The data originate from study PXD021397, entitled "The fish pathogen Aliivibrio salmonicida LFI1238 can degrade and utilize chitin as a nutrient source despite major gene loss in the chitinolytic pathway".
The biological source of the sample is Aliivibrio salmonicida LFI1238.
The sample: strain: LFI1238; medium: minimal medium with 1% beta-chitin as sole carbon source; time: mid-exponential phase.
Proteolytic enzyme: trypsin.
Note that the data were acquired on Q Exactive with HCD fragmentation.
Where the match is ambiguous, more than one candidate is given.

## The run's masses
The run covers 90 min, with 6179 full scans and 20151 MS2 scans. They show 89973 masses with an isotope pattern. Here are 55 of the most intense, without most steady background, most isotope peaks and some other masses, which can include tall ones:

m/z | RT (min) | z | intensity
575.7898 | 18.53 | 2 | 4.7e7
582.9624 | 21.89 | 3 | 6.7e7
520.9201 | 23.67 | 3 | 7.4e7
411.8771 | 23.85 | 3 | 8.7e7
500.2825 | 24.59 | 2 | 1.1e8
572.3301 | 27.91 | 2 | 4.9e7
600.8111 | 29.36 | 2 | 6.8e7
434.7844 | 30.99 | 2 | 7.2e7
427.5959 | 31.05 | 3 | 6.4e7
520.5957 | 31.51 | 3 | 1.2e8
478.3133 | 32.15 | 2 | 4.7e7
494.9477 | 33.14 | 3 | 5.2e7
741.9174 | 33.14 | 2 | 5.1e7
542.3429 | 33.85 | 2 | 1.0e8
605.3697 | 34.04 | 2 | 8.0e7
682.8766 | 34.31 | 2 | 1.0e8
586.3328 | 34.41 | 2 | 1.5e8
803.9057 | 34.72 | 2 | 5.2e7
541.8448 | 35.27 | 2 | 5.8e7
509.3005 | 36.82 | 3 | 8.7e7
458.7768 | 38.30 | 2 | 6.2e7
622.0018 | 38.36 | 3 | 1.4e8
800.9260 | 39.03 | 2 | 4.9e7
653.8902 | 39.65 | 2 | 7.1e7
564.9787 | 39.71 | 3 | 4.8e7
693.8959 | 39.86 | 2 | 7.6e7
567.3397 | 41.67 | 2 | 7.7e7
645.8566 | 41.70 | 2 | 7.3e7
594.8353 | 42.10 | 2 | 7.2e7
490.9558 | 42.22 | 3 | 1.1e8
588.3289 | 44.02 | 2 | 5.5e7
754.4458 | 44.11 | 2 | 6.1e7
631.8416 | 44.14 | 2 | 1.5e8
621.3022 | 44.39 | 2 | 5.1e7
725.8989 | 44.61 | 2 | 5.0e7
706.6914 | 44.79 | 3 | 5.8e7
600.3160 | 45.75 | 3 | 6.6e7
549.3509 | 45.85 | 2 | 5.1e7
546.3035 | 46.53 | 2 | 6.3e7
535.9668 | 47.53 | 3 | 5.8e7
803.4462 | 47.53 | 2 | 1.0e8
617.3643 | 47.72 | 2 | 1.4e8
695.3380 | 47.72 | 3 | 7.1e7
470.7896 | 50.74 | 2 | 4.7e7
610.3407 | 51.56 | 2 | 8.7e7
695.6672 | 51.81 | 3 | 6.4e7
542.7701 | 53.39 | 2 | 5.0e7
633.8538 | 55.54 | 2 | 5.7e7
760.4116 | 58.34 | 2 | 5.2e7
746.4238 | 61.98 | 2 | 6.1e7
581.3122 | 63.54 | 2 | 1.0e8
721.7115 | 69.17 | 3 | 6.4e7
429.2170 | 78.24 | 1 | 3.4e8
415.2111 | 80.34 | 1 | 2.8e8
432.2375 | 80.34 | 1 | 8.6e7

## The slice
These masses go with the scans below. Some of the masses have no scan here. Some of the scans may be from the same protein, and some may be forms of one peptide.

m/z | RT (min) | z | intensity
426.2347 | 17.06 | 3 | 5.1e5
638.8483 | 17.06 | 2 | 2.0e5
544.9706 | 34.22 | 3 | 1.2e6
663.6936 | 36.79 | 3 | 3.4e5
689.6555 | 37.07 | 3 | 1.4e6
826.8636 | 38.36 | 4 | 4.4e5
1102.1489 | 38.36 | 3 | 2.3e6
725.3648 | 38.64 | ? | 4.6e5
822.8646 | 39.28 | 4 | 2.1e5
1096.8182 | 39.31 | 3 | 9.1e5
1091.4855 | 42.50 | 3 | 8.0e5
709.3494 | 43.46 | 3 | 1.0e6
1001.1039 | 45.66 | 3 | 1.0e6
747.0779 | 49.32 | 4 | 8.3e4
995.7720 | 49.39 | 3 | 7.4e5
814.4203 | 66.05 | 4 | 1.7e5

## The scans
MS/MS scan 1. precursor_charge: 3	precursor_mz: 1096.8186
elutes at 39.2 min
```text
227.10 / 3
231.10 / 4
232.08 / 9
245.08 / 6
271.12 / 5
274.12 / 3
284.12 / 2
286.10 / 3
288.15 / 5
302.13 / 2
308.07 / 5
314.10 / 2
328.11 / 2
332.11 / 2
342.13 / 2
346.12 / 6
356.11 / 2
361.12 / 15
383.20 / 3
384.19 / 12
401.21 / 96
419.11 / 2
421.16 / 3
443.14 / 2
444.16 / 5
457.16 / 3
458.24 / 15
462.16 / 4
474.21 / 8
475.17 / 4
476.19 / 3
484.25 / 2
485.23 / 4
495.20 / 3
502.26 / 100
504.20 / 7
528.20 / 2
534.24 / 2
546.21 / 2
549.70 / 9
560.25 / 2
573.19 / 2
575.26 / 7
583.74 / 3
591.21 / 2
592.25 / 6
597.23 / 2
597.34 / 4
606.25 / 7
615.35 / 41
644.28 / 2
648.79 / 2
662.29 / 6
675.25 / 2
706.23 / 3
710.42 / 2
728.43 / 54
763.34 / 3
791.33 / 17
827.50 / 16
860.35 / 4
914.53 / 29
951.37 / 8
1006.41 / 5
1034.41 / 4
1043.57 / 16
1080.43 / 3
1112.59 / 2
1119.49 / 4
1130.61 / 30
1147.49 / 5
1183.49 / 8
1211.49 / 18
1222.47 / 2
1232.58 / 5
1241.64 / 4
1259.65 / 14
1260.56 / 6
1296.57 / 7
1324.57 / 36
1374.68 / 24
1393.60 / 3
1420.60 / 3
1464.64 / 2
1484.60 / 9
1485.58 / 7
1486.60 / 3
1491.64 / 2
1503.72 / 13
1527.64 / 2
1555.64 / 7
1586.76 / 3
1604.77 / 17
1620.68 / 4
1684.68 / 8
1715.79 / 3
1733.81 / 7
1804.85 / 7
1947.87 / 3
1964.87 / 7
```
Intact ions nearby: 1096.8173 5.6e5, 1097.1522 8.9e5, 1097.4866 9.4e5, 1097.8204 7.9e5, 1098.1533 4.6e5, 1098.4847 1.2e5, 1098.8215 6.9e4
Explained peaks: y3 at 401.21, y4 at 502.26, y5 at 615.35, y6 at 728.43, y7 at 827.50, y8 at 914.53, y9 at 1043.57, y10 at 1130.61, y11 at 1259.65, y12 at 1374.68, y13 at 1503.72, y14 at 1604.77, y15 at 1733.81, y16 at 1804.85, y17 at 1964.87, b2 at 288.15, b4 at 474.21, b5 at 575.26, b6 at 662.29, b7 at 791.33, b8 at 951.37, b8^2 at 476.19, b9^2 at 549.70, b10 at 1211.49, b10^2 at 606.25, b11 at 1324.57, b12 at 1484.60, b13 at 1555.64, b14 at 1684.68, y3-H2O at 383.20, y3-NH3 at 384.19, y4-H2O at 484.25, y4-NH3 at 485.23, y5-H2O at 597.34, y6-H2O at 710.42, y10-H2O at 1112.59, y11-H2O at 1241.64, y14-H2O at 1586.76, y15-H2O at 1715.79, b2-NH3 at 271.12, b6-H2O at 644.28, b9-CH4SO at 1034.41, b10-CH4SO at 1147.49, b12-CH4SO at 1420.60, b13-CH4SO at 1491.64, b14-CH4SO at 1620.68, b17-H2O^2 at 1006.41, b21-H2O^2 at 1222.47, a7 at 763.34, a10 at 1183.49, a11 at 1296.57, a13 at 1527.64, internal PE at 227.10, internal ET at 231.10, internal C(+57.02)A at 232.08, internal ED at 245.08, internal LC(+57.02) at 274.12, internal AET-H2O at 284.12, internal AET at 302.13, internal C(+57.02)M(+15.99) at 308.07, internal DES-H2O at 314.10, internal TED-H2O at 328.11, internal DES at 332.11, internal TED at 346.12, internal C(+57.02)AE at 361.12, internal C(+57.02)M(+15.99)L at 421.16, internal C(+57.02)AET at 462.16, internal ETED at 475.17, internal C(+57.02)M(+15.99)LL at 534.24
Proposed peptides:
1. MRGETSEC(+57.02)M(+15.99)LLC(+57.02)AETEDESESVLLTPER (firm)
From: tRNA-binding protein (VSAL_II1003, B6ESR2)

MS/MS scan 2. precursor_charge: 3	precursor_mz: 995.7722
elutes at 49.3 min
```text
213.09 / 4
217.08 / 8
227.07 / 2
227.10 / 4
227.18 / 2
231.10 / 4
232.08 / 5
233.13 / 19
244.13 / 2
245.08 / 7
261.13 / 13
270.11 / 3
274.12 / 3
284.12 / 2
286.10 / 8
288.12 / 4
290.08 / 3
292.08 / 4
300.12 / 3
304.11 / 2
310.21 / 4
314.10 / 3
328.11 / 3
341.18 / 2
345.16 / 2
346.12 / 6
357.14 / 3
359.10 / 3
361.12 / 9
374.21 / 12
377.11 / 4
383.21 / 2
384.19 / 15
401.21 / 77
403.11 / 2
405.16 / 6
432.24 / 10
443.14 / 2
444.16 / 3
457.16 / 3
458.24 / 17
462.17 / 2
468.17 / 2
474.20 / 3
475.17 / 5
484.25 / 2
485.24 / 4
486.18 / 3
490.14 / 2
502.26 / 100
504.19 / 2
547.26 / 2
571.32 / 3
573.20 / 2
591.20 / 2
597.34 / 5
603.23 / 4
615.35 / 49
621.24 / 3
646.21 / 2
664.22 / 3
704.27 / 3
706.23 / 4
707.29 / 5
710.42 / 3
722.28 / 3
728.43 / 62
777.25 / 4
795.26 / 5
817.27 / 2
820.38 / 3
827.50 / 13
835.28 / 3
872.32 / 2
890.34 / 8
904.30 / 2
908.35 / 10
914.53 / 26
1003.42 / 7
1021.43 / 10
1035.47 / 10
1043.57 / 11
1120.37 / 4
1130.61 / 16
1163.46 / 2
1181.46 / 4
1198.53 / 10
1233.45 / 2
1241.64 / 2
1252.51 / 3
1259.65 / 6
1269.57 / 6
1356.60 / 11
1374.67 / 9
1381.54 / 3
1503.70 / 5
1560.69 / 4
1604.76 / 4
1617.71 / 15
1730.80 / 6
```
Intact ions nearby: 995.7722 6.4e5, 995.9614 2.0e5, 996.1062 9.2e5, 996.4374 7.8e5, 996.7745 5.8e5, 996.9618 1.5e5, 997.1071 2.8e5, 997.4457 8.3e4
Relative to scan 1, the neutral mass is about 303.14 Da lighter. Recurring here: scan 1's y6, y7, y8, y9, y10, y11, y12 and y14. Moved by the same mass: scan 1's b10 to 908.35 (b8 here), b11 to 1021.43 (b9 here), b12 to 1181.46 (b10 here), b13 to 1252.51 (b11 here), b14 to 1381.54 (b12 here).
Explained peaks: y3 at 401.21, y4 at 502.26, y5 at 615.35, y6 at 728.43, y7 at 827.50, y8 at 914.53, y9 at 1043.57, y10 at 1130.61, y11 at 1259.65, y12 at 1374.67, y14 at 1604.76, b3 at 288.12, b5 at 504.19, b6 at 664.22, b7 at 795.26, b8 at 908.35, b9 at 1021.43, b10 at 1181.46, b11 at 1252.51, b12 at 1381.54, y3-H2O at 383.21, y3-NH3 at 384.19, y4-H2O at 484.25, y4-NH3 at 485.24, y5-H2O at 597.34, y6-H2O at 710.42, y11-H2O at 1241.64, b3-H2O at 270.11, b4-H2O at 357.14, b5-H2O at 486.18, b6-H2O at 646.21, b7-H2O at 777.25, b8-H2O at 890.34, b9-H2O at 1003.42, b10-H2O at 1163.46, internal ET-H2O at 213.09, internal SE at 217.08, internal ED-H2O at 227.07, internal PE at 227.10, internal LL at 227.18, internal ET at 231.10, internal C(+57.02)A at 232.08, internal ED at 245.08, internal LC(+57.02) at 274.12, internal SES-H2O at 286.10, internal EC(+57.02) at 290.08, internal C(+57.02)M at 292.08, internal SES at 304.11, internal TED-H2O at 328.11, internal LC(+57.02)A at 345.16, internal TED at 346.12, internal SEC(+57.02)-H2O at 359.10, internal C(+57.02)AE at 361.12, internal SEC(+57.02) at 377.11, internal C(+57.02)ML at 405.16, internal C(+57.02)AET at 462.17, internal LC(+57.02)AE at 474.20, internal ETED at 475.17
Proposed peptides:
1. GETSEC(+57.02)MLLC(+57.02)AETEDESESVLLTPER (firm)
From: tRNA-binding protein (VSAL_II1003, B6ESR2)
Probable second peptide in the scan: M(+15.99)IIGGFSAYSQIC(+57.02)DWAR, charge 2, m/z 995.96; its peaks: b2 at 261.13, b3 at 374.21, y3 at 432.24, y4 at 547.26, y5 at 707.29, y6 at 820.38, y8 at 1035.47, y9 at 1198.53, y10 at 1269.57, y11 at 1356.60, y13 at 1560.69, y14 at 1617.71, y15 at 1730.80

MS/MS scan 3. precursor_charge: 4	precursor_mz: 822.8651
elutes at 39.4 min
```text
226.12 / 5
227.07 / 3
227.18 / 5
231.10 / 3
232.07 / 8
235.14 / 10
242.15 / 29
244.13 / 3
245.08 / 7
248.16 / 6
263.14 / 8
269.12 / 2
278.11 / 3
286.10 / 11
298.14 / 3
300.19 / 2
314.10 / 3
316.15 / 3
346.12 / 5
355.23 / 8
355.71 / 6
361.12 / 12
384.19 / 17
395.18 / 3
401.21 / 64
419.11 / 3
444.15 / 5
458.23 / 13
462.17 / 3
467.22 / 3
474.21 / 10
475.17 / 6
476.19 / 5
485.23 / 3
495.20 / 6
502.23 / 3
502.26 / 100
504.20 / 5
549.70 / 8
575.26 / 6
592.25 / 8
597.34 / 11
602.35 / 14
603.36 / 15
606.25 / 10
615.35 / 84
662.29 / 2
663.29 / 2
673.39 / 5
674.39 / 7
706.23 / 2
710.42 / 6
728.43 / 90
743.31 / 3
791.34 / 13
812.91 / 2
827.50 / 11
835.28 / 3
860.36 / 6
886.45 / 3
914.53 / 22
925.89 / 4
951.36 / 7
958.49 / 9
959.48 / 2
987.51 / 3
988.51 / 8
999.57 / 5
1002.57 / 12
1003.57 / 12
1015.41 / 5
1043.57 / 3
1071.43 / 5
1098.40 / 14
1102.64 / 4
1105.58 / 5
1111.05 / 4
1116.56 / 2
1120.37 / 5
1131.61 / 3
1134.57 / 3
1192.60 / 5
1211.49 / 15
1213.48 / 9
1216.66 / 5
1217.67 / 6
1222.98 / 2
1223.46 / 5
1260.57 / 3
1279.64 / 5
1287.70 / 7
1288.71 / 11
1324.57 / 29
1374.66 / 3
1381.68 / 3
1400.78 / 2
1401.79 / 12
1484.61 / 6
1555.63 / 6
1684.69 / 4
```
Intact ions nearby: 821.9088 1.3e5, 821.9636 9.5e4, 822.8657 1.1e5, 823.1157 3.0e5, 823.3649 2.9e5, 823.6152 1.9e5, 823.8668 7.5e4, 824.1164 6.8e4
The same neutral mass as scan 1, at another charge and at about the same time. Recurring here: scan 1's y3, y4, y5, y6, y7, y8, y9 and y12.
Explained peaks: y3 at 401.21, y4 at 502.26, y5 at 615.35, y6 at 728.43, y7 at 827.50, y8 at 914.53, y9 at 1043.57, y12 at 1374.66, b4 at 474.21, b5 at 575.26, b6 at 662.29, b7 at 791.34, b8 at 951.36, b8^2 at 476.19, b9 at 1098.40, b9^2 at 549.70, b10 at 1211.49, b10^2 at 606.25, b11 at 1324.57, b12 at 1484.61, b13 at 1555.63, b14 at 1684.69, b17^2 at 1015.41, y3-NH3 at 384.19, y4-NH3 at 485.23, y5-H2O at 597.34, y6-H2O at 710.42, y6-H2O^2 at 355.71, b11-CH4SO at 1260.57, internal ED-H2O at 227.07, internal LL at 227.18, internal ET at 231.10, internal C(+57.02)A at 232.07, internal ED at 245.08, internal ESV-H2O at 298.14, internal SVL at 300.19, internal ESV at 316.15, internal TED at 346.12, internal C(+57.02)AE at 361.12, internal C(+57.02)AET at 462.17, internal ETED at 475.17
Proposed peptides:
1. MRGETSEC(+57.02)M(+15.99)LLC(+57.02)AETEDESESVLLTPER (firm)
From: tRNA-binding protein (VSAL_II1003, B6ESR2)

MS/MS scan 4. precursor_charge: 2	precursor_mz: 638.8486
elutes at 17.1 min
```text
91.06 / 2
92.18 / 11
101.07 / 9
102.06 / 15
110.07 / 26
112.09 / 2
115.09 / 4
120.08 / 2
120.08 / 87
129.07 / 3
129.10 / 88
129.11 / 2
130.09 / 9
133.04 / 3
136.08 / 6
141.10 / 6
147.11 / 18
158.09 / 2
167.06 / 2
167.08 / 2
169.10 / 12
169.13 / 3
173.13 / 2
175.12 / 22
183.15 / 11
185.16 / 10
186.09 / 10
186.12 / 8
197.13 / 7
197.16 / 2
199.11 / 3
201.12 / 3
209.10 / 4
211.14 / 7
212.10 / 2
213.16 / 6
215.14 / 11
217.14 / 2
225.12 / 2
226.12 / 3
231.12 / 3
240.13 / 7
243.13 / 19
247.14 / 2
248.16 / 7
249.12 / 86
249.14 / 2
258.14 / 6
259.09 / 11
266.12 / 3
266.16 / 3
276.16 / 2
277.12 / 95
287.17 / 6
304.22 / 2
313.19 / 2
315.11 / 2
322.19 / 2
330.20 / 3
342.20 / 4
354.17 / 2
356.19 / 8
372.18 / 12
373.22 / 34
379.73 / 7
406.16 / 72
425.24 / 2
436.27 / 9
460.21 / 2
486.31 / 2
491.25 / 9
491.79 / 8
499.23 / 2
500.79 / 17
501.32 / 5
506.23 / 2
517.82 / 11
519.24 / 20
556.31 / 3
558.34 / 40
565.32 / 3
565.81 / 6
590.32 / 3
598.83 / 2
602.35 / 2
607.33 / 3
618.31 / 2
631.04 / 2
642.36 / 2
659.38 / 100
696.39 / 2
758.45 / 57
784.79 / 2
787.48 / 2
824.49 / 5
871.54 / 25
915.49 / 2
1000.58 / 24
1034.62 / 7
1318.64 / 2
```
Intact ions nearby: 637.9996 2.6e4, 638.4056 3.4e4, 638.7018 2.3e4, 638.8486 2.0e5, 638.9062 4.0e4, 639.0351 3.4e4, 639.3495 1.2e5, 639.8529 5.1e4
Explained peaks: y1 at 175.12, y3 at 373.22, y4 at 501.32, y5 at 558.34, y6 at 659.38, y6^2 at 330.20, y7 at 758.45, y7^2 at 379.73, y8 at 871.54, y8^2 at 436.27, y9 at 1000.58, y9^2 at 500.79, y10^2 at 565.32, b2 at 277.12, b3 at 406.16, b4 at 519.24, b5 at 618.31, y1-NH3 at 158.09, y3-NH3 at 356.19, y6-NH3 at 642.36, y9-H2O^2 at 491.79, y10-H2O^2 at 556.31, a2 at 249.12, a4 at 491.25, a5 at 590.32, internal VT-CO at 173.13, internal LV-CO at 185.16, internal GK at 186.12, internal PT at 199.11, internal VT at 201.12, internal LV at 213.16, internal EL-CO at 215.14, internal EL-H2O at 225.12, internal VTG-H2O at 240.13, internal EL at 243.13, internal VTG at 258.14, internal EE at 259.09, internal TGK at 287.17, internal ELV at 342.20, internal EEL-H2O at 354.17, internal EEL at 372.18, imm(E) at 102.06, imm(R-NH3) at 112.09, imm(F) at 120.08
Proposed peptides:
1. FEELVTGKPTR (firm)
From: dTDP-4-dehydrorhamnose 3,5-epimerase (rmlC, B6EHC9)

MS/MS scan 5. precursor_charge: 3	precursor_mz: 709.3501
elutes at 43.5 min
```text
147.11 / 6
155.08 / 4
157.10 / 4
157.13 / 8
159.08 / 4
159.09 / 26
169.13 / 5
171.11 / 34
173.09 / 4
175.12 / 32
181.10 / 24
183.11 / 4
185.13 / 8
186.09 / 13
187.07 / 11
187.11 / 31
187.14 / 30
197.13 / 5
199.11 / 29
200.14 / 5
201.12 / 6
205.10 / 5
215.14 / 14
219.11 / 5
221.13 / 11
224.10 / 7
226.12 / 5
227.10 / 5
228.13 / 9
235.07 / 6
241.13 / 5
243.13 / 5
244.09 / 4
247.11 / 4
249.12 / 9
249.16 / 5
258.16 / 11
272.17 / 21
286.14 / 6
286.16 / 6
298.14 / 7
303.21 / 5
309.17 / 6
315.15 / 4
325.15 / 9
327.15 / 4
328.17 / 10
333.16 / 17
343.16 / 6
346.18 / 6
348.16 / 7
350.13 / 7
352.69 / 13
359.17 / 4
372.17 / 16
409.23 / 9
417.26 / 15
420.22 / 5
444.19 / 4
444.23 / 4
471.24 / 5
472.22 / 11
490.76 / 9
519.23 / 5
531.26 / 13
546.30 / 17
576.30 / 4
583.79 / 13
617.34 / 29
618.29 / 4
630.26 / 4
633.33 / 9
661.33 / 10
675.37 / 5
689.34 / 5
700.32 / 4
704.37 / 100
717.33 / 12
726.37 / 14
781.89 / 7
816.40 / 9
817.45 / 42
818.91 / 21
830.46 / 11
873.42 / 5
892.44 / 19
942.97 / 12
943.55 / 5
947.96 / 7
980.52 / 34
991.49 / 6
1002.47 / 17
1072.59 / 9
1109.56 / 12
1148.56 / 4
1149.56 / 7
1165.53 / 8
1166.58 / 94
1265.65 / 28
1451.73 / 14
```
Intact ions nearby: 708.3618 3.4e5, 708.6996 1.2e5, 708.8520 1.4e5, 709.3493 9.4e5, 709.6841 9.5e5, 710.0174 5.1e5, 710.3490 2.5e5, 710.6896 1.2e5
Explained peaks: y1 at 175.12, y2 at 303.21, y3 at 417.26, y4 at 546.30, y5 at 617.34, y5^2 at 309.17, y6 at 704.37, y6^2 at 352.69, y7 at 817.45, y7^2 at 409.23, y8 at 980.52, y8^2 at 490.76, y9 at 1109.56, y10 at 1166.58, y10^2 at 583.79, y11 at 1265.65, y11^2 at 633.33, y12 at 1451.73, y12^2 at 726.37, y14^2 at 818.91, y15^2 at 892.44, y16^2 at 942.97, y17^2 at 991.49, y17^3 at 661.33, b4 at 343.16, y10-H2O at 1148.56, y10-NH3 at 1149.56, y13-NH3^2 at 781.89, b3-H2O at 224.10, b4-H2O at 325.15, b5-H2O at 472.22, internal VG at 157.10, internal SA at 159.08, internal PT-CO at 171.11, internal PT-H2O at 181.10, internal LS-H2O at 183.11, internal GQ at 186.09, internal GE at 187.07, internal PT at 199.11, internal LS at 201.12, internal FG at 205.10, internal TF-CO at 221.13, internal EN at 244.09, internal TF at 249.12, internal WV-CO at 258.16, internal SPT at 286.14, internal WV at 286.16, internal QW at 315.15, internal PTF-H2O at 328.17, internal FGQ at 333.16, internal PTF at 346.18, internal GEY at 350.13, internal GQW at 372.17, internal GQWV at 471.24, internal FGQW at 519.23, internal PTFGQ at 531.26, imm(W) at 159.09
Proposed peptides:
1. GSPTFGQWVGEYLSAENKR (firm)
From: dTDP-4-dehydrorhamnose 3,5-epimerase (rmlC, B6EHC9)

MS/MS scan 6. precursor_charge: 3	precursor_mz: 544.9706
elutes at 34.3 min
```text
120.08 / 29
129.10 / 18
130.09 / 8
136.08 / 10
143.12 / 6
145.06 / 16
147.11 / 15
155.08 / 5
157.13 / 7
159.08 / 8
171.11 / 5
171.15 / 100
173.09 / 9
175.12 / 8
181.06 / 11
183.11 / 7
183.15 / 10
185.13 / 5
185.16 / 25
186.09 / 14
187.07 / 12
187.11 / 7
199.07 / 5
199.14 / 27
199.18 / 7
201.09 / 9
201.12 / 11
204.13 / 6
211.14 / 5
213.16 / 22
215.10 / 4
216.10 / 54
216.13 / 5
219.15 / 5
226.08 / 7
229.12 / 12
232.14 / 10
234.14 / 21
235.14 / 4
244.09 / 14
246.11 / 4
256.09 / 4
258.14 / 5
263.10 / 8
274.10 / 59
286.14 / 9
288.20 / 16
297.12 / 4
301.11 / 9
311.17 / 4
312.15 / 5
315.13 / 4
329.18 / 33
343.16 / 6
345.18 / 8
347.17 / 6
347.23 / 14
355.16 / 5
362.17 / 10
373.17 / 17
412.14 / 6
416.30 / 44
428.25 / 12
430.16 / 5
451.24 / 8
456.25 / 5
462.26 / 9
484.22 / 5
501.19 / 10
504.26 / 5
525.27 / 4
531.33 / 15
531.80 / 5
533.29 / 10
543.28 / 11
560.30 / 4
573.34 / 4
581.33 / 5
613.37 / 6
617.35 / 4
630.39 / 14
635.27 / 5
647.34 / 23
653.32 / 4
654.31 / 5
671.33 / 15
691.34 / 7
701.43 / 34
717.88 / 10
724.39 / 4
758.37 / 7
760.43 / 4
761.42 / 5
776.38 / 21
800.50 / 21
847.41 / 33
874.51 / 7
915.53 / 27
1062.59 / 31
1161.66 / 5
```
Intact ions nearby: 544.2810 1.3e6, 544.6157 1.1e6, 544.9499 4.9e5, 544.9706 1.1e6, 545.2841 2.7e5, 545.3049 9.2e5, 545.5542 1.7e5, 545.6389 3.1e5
Explained peaks: y1 at 147.11, y3 at 416.30, y4 at 531.33, y5 at 630.39, y6 at 701.43, y7 at 800.50, y8 at 915.53, y9 at 1062.59, y9^2 at 531.80, y10 at 1161.66, y10^2 at 581.33, y13^2 at 717.88, b2 at 199.14, y1-H2O at 129.10, y1-NH3 at 130.09, y5-NH3 at 613.37, a2 at 171.15, internal SGE-H2O at 256.09, internal SGE at 274.10, internal GEV at 286.14, internal VFD at 362.17, internal VSGE at 373.17, imm(F) at 120.08
Proposed peptides:
1. VVSGEVFDVAVDIRK (firm)
From: dTDP-4-dehydrorhamnose 3,5-epimerase (rmlC, B6EHC9)
Probable second peptide in the scan: SQLVDQIAENADISK, charge 3, m/z 544.28; its peaks: b2 at 216.10, y2 at 234.14, b3 at 329.18, y3 at 347.23, b4 at 428.25, y4 at 462.26, y5 at 533.29, b5 at 543.28, y6 at 647.34, b6 at 671.33, y7 at 776.38, y8 at 847.41

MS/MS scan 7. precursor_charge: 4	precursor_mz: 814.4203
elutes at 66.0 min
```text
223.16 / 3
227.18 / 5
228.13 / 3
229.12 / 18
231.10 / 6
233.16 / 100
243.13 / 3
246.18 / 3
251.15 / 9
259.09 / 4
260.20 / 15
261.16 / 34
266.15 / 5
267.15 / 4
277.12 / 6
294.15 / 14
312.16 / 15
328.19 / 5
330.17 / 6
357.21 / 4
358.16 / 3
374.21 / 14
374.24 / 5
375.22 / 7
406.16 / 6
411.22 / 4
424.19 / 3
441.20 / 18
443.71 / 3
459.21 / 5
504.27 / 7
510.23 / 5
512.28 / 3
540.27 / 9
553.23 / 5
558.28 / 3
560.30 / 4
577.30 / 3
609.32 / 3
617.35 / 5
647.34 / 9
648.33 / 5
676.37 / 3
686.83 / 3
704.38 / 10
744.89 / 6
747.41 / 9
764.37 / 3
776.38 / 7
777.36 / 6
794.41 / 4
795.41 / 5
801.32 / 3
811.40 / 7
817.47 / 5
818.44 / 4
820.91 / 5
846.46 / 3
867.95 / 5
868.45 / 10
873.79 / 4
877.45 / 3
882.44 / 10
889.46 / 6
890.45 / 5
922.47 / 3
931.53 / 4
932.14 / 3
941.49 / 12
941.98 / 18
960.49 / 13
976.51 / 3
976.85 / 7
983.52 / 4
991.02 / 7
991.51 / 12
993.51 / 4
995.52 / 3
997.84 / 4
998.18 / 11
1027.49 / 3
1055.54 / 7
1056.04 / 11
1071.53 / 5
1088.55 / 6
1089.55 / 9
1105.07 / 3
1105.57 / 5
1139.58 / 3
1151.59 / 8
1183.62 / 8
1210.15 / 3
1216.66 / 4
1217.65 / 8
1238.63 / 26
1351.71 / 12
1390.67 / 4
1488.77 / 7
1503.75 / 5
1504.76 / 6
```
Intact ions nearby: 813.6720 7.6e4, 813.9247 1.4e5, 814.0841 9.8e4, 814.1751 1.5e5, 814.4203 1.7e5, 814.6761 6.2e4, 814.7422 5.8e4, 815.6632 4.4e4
Explained peaks: none
Proposed peptides: no peptide assigned
Part of the spectrum fits: ETVEVFFEEIKQALESGEQVK, charge 3, m/z 813.75; its peaks: b2 at 231.10, y2 at 246.18, b3 at 330.17, y3 at 374.24, b4 at 459.21, b5 at 558.28, y5 at 560.30, y6 at 647.34, y7 at 776.38, y8 at 889.46, y11 at 1216.66

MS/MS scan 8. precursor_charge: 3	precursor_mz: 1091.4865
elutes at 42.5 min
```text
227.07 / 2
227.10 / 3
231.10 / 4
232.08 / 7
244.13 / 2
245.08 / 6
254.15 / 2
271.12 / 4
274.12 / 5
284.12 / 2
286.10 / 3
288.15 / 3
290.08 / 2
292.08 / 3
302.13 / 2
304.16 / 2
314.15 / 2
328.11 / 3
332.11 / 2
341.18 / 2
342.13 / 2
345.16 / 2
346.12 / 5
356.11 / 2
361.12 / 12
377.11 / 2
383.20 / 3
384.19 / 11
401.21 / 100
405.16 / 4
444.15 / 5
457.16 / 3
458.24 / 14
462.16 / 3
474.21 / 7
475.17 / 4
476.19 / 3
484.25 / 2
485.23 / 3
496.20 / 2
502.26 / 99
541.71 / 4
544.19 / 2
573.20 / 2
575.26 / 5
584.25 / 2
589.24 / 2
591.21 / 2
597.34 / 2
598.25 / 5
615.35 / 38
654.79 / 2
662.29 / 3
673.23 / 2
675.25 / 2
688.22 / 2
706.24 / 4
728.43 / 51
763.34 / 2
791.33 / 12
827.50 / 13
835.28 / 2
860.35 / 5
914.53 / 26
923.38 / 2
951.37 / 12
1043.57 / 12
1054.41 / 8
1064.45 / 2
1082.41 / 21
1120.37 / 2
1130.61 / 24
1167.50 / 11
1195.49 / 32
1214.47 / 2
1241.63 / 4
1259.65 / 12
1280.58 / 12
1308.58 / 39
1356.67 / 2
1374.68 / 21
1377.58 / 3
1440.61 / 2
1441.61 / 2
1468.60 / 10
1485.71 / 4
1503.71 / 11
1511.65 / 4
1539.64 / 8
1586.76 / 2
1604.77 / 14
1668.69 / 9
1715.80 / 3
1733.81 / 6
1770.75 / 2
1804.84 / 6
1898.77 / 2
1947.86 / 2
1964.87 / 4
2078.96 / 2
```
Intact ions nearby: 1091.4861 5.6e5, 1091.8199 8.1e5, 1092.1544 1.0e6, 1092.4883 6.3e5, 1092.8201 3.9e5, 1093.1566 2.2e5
Compared with scan 3, this peptide measures about 15.99 Da lighter. Recurring here: that scan's y3, y4, y5, y6, y7, y8, y9 and y12. Shifted by that mass, divided by the ion's charge: scan 3's b9 to 1082.41, b9^2 to 541.71, b10 to 1195.49, b10^2 to 598.25, b11 to 1308.58.
Explained peaks: y2 at 304.16, y3 at 401.21, y4 at 502.26, y5 at 615.35, y6 at 728.43, y7 at 827.50, y8 at 914.53, y9 at 1043.57, y10 at 1130.61, y11 at 1259.65, y12 at 1374.68, y13 at 1503.71, y14 at 1604.77, y15 at 1733.81, y16 at 1804.84, y17 at 1964.87, b2 at 288.15, b4 at 474.21, b5 at 575.26, b6 at 662.29, b7 at 791.33, b8 at 951.37, b8^2 at 476.19, b9 at 1082.41, b9^2 at 541.71, b10 at 1195.49, b10^2 at 598.25, b11 at 1308.58, b11^2 at 654.79, b12 at 1468.60, b13 at 1539.64, b14 at 1668.69, b16 at 1898.77, y3-H2O at 383.20, y3-NH3 at 384.19, y4-H2O at 484.25, y4-NH3 at 485.23, y5-H2O at 597.34, y11-H2O at 1241.63, y12-H2O at 1356.67, y13-H2O at 1485.71, y14-H2O at 1586.76, y15-H2O at 1715.80, y17-NH3 at 1947.86, b2-NH3 at 271.12, b10-H2O^2 at 589.24, b21-H2O^2 at 1214.47, b24-NH3^2 at 1377.58, a7 at 763.34, a8 at 923.38, a9 at 1054.41, a10 at 1167.50, a11 at 1280.58, a12 at 1440.61, a13 at 1511.65, internal ED-H2O at 227.07, internal PE at 227.10, internal ET at 231.10, internal C(+57.02)A at 232.08, internal ED at 245.08, internal LC(+57.02) at 274.12, internal AET-H2O at 284.12, internal EC(+57.02) at 290.08, internal C(+57.02)M at 292.08, internal AET at 302.13, internal TED-H2O at 328.11, internal DES at 332.11, internal LC(+57.02)A at 345.16, internal TED at 346.12, internal C(+57.02)AE at 361.12, internal SEC(+57.02) at 377.11, internal C(+57.02)ML at 405.16, internal C(+57.02)AET at 462.16, internal ETED at 475.17, a12 iso1 at 1441.61
Proposed peptides:
1. MRGETSEC(+57.02)MLLC(+57.02)AETEDESESVLLTPER (firm)
From: tRNA-binding protein (VSAL_II1003, B6ESR2)

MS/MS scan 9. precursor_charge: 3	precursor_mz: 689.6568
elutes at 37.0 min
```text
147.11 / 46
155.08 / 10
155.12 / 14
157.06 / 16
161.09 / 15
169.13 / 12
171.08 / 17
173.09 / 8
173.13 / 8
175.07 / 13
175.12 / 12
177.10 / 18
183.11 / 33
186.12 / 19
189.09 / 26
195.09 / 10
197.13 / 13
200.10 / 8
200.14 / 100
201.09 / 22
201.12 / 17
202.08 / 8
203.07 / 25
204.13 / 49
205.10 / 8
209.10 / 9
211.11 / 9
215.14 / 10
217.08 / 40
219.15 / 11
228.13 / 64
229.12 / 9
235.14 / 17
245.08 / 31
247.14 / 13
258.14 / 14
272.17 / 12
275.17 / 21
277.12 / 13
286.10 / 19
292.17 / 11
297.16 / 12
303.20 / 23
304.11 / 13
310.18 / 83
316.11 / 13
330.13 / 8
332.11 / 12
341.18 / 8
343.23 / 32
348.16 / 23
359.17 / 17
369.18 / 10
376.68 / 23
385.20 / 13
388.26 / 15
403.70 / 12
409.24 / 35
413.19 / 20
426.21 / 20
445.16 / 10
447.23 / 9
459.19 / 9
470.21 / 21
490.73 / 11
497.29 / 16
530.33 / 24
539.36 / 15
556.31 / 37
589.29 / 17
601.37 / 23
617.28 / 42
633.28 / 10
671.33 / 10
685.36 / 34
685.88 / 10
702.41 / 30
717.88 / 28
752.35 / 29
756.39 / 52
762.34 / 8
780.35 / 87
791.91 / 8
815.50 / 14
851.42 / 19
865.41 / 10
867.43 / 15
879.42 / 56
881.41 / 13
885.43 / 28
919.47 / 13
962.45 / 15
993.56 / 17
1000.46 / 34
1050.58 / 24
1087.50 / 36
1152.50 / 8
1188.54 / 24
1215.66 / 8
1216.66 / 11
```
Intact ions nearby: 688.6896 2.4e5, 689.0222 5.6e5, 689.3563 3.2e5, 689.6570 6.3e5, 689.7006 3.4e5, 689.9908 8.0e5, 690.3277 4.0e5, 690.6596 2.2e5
Explained peaks: y1 at 147.11, y2 at 310.18, y3 at 409.24, y4 at 556.31, y5 at 685.36, y6 at 756.39, y7 at 885.43, y8 at 1000.46, y9 at 1087.50, y10 at 1188.54, b2 at 205.10, b4 at 413.19, b5 at 470.21, b6 at 617.28, b7 at 780.35, b8 at 879.42, b9^2 at 490.73, y2-H2O at 292.17, y7-H2O at 867.43, b7-H2O at 762.34, b9-H2O at 962.45, a2 at 177.10, a4 at 385.20, a6 at 589.29, a7 at 752.35, a8 at 851.42, internal TSD-H2O at 286.10, internal TSD at 304.11, internal DEA at 316.11, internal EAE at 330.13, internal SDE at 332.11, internal AEF at 348.16, internal DEAE at 445.16, internal AEFV at 447.23
Proposed peptides:
1. GFAHGFYVTSDEAEFVYK (firm)
From: dTDP-4-dehydrorhamnose 3,5-epimerase (rmlC, B6EHC9)
Probable second peptide in the scan: NLMSSMGKGDEVLTAGGLVGK, charge 3, m/z 688.69; its peaks: y2 at 204.13, b2 at 228.13, y3 at 303.20, b3 at 359.17, y6 at 530.33, y7 at 601.37, y8 at 702.41, y9 at 815.50, y13 at 1215.66

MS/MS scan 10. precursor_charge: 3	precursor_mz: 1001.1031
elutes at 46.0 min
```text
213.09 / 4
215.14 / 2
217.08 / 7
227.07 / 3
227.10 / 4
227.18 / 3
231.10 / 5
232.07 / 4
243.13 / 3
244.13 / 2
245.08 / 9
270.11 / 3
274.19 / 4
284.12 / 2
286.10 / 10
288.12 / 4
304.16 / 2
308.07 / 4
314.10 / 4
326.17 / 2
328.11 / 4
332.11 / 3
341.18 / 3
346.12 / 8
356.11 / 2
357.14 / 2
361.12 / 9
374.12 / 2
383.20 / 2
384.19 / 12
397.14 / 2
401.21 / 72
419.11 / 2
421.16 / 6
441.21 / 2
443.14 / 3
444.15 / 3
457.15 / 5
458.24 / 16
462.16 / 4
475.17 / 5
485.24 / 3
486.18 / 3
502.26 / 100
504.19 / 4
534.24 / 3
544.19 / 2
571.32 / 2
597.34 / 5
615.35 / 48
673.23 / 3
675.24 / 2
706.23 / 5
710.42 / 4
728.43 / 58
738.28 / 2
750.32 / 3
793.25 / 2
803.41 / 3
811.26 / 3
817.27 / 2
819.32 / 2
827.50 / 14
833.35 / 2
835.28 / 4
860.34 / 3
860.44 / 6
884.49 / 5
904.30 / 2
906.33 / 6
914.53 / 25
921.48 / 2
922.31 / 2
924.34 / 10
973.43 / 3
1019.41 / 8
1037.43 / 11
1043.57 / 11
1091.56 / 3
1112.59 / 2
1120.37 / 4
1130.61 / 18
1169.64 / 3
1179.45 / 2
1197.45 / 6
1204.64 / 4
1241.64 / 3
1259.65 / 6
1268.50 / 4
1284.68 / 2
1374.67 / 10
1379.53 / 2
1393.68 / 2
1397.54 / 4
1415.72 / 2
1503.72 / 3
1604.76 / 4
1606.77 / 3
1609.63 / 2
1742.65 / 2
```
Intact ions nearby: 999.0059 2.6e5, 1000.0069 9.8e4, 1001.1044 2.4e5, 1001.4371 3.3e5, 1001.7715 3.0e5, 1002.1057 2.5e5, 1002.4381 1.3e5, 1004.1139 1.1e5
Compared with scan 2, this peptide measures about 15.99 Da heavier. Shared peaks include that scan's y6, y7, y8, y9, y10, y11, y12 and y14. Moved by the same mass: scan 2's b7 to 811.26, b8 to 924.34, b9 to 1037.43, b10 to 1197.45, b11 to 1268.50.
Explained peaks: y2 at 304.16, y3 at 401.21, y4 at 502.26, y5 at 615.35, y6 at 728.43, y7 at 827.50, y8 at 914.53, y9 at 1043.57, y10 at 1130.61, y11 at 1259.65, y12 at 1374.67, y13 at 1503.72, y14 at 1604.76, b3 at 288.12, b5 at 504.19, b7 at 811.26, b8 at 924.34, b9 at 1037.43, b10 at 1197.45, b11 at 1268.50, b12 at 1397.54, b15 at 1742.65, y3-H2O at 383.20, y3-NH3 at 384.19, y4-NH3 at 485.24, y5-H2O at 597.34, y6-H2O at 710.42, y10-H2O at 1112.59, y11-H2O at 1241.64, b3-H2O at 270.11, b4-H2O at 357.14, b5-H2O at 486.18, b7-H2O at 793.25, b8-CH4SO at 860.34, b8-H2O at 906.33, b9-CH4SO at 973.43, b9-H2O at 1019.41, b10-H2O at 1179.45, b12-H2O at 1379.53, b14-H2O at 1609.63, internal ET-H2O at 213.09, internal LT at 215.14, internal SE at 217.08, internal ED-H2O at 227.07, internal PE at 227.10, internal LL at 227.18, internal ET at 231.10, internal C(+57.02)A at 232.07, internal ED at 245.08, internal C(+57.02)M(+15.99) at 308.07, internal DES-H2O at 314.10, internal TED-H2O at 328.11, internal DES at 332.11, internal TED at 346.12, internal EDE-H2O at 356.11, internal C(+57.02)AE at 361.12, internal EDE at 374.12, internal C(+57.02)M(+15.99)L at 421.16, internal C(+57.02)AET at 462.16, internal ETED at 475.17, internal C(+57.02)M(+15.99)LL at 534.24
Proposed peptides:
1. GETSEC(+57.02)M(+15.99)LLC(+57.02)AETEDESESVLLTPER (firm)
From: tRNA-binding protein (VSAL_II1003, B6ESR2)

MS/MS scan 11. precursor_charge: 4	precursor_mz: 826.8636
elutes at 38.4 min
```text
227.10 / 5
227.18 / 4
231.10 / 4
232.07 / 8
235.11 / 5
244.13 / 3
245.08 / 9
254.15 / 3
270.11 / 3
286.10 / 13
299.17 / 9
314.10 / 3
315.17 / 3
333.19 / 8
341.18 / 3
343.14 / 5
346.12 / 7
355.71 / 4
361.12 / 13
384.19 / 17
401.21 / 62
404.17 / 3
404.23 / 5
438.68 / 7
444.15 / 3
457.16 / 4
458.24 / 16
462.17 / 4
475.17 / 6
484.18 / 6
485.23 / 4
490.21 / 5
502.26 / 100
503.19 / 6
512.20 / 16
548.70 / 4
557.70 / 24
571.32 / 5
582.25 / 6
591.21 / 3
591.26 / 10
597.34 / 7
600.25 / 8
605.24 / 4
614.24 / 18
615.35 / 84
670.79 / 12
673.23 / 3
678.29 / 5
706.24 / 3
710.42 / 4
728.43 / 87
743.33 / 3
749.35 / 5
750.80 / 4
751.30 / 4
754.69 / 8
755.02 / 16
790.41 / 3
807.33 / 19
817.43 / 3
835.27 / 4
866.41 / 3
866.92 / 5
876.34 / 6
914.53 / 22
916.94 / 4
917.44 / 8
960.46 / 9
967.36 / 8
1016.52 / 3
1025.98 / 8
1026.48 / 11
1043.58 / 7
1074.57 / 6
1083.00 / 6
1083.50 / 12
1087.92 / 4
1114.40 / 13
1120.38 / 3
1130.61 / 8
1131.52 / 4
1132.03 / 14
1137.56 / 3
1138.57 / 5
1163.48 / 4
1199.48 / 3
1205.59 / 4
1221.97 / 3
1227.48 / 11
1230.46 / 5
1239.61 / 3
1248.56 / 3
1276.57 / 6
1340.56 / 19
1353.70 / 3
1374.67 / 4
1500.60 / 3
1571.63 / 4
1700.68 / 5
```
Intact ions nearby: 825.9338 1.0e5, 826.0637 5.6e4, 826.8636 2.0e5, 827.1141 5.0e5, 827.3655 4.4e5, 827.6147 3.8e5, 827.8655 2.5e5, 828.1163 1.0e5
Relative to scan 1, this peptide measures about 15.99 Da heavier. The peaks in common include that scan's y3, y4, y5, y6, y8, y9, y10 and y12. Shifted by that mass: scan 1's b4 to 490.21, b5 to 591.26, b6 to 678.29, b7 to 807.33, b8 to 967.36.
Explained peaks: y3 at 401.21, y4 at 502.26, y5 at 615.35, y6 at 728.43, y8 at 914.53, y9 at 1043.58, y10 at 1130.61, y12 at 1374.67, b4 at 490.21, b5 at 591.26, b6 at 678.29, b7 at 807.33, b7^2 at 404.17, b8 at 967.36, b8^2 at 484.18, b9 at 1114.40, b9^2 at 557.70, b10 at 1227.48, b10^2 at 614.24, b11 at 1340.56, b11^2 at 670.79, b12 at 1500.60, b12^2 at 750.80, b13 at 1571.63, b14 at 1700.68, b18^2 at 1087.92, y3-NH3 at 384.19, y4-NH3 at 485.23, y5-H2O at 597.34, y5-H2O^2 at 299.17, y6-H2O at 710.42, y6-H2O^2 at 355.71, b7-CH4SO at 743.33, b9-H2O^2 at 548.70, b10-CH4SO at 1163.48, b10-H2O^2 at 605.24, b11-CH4SO at 1276.57, b21-H2O^2 at 1230.46, a10 at 1199.48, internal PE at 227.10, internal LL at 227.18, internal ET at 231.10, internal C(+57.02)A at 232.07, internal ED at 245.08, internal TED at 346.12, internal C(+57.02)AE at 361.12, internal C(+57.02)AET at 462.17, internal ETED at 475.17, b12^2 iso1 at 751.30
Proposed peptides:
1. M(+15.99)RGETSEC(+57.02)M(+15.99)LLC(+57.02)AETEDESESVLLTPER (firm)
From: tRNA-binding protein (VSAL_II1003, B6ESR2)

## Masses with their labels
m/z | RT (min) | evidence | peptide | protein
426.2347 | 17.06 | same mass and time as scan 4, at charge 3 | FEELVTGKPTR | rmlC
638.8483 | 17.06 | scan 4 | FEELVTGKPTR | rmlC
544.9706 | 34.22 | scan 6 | VVSGEVFDVAVDIRK | rmlC
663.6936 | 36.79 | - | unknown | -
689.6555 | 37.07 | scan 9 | GFAHGFYVTSDEAEFVYK | rmlC
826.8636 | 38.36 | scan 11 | M(+15.99)RGETSEC(+57.02)M(+15.99)LLC(+57.02)AETEDESESVLLTPER | tRNA-binding protein (B6ESR2)
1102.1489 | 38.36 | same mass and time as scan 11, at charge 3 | M(+15.99)RGETSEC(+57.02)M(+15.99)LLC(+57.02)AETEDESESVLLTPER | tRNA-binding protein (B6ESR2)
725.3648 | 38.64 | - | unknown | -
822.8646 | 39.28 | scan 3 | MRGETSEC(+57.02)M(+15.99)LLC(+57.02)AETEDESESVLLTPER | tRNA-binding protein (B6ESR2)
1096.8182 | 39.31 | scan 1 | MRGETSEC(+57.02)M(+15.99)LLC(+57.02)AETEDESESVLLTPER | tRNA-binding protein (B6ESR2)
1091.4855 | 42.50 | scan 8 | MRGETSEC(+57.02)MLLC(+57.02)AETEDESESVLLTPER | tRNA-binding protein (B6ESR2)
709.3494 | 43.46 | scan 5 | GSPTFGQWVGEYLSAENKR | rmlC
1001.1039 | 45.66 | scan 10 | GETSEC(+57.02)M(+15.99)LLC(+57.02)AETEDESESVLLTPER | tRNA-binding protein (B6ESR2)
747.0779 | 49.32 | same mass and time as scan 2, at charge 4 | GETSEC(+57.02)MLLC(+57.02)AETEDESESVLLTPER | tRNA-binding protein (B6ESR2)
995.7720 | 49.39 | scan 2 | GETSEC(+57.02)MLLC(+57.02)AETEDESESVLLTPER | tRNA-binding protein (B6ESR2)
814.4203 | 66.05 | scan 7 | unknown | -

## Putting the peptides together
- Scans 1, 2, 3, 8, 10 and 11: 2 peptides of tRNA-binding protein (VSAL_II1003, B6ESR2). These scans cover residues 74-101 of its 110 residues.
- Scans 4, 5, 6 and 9: 4 peptides of dTDP-4-dehydrorhamnose 3,5-epimerase (rmlC, B6EHC9). These scans cover residues 35-45, 76-109 and 116-133 of its 184 residues.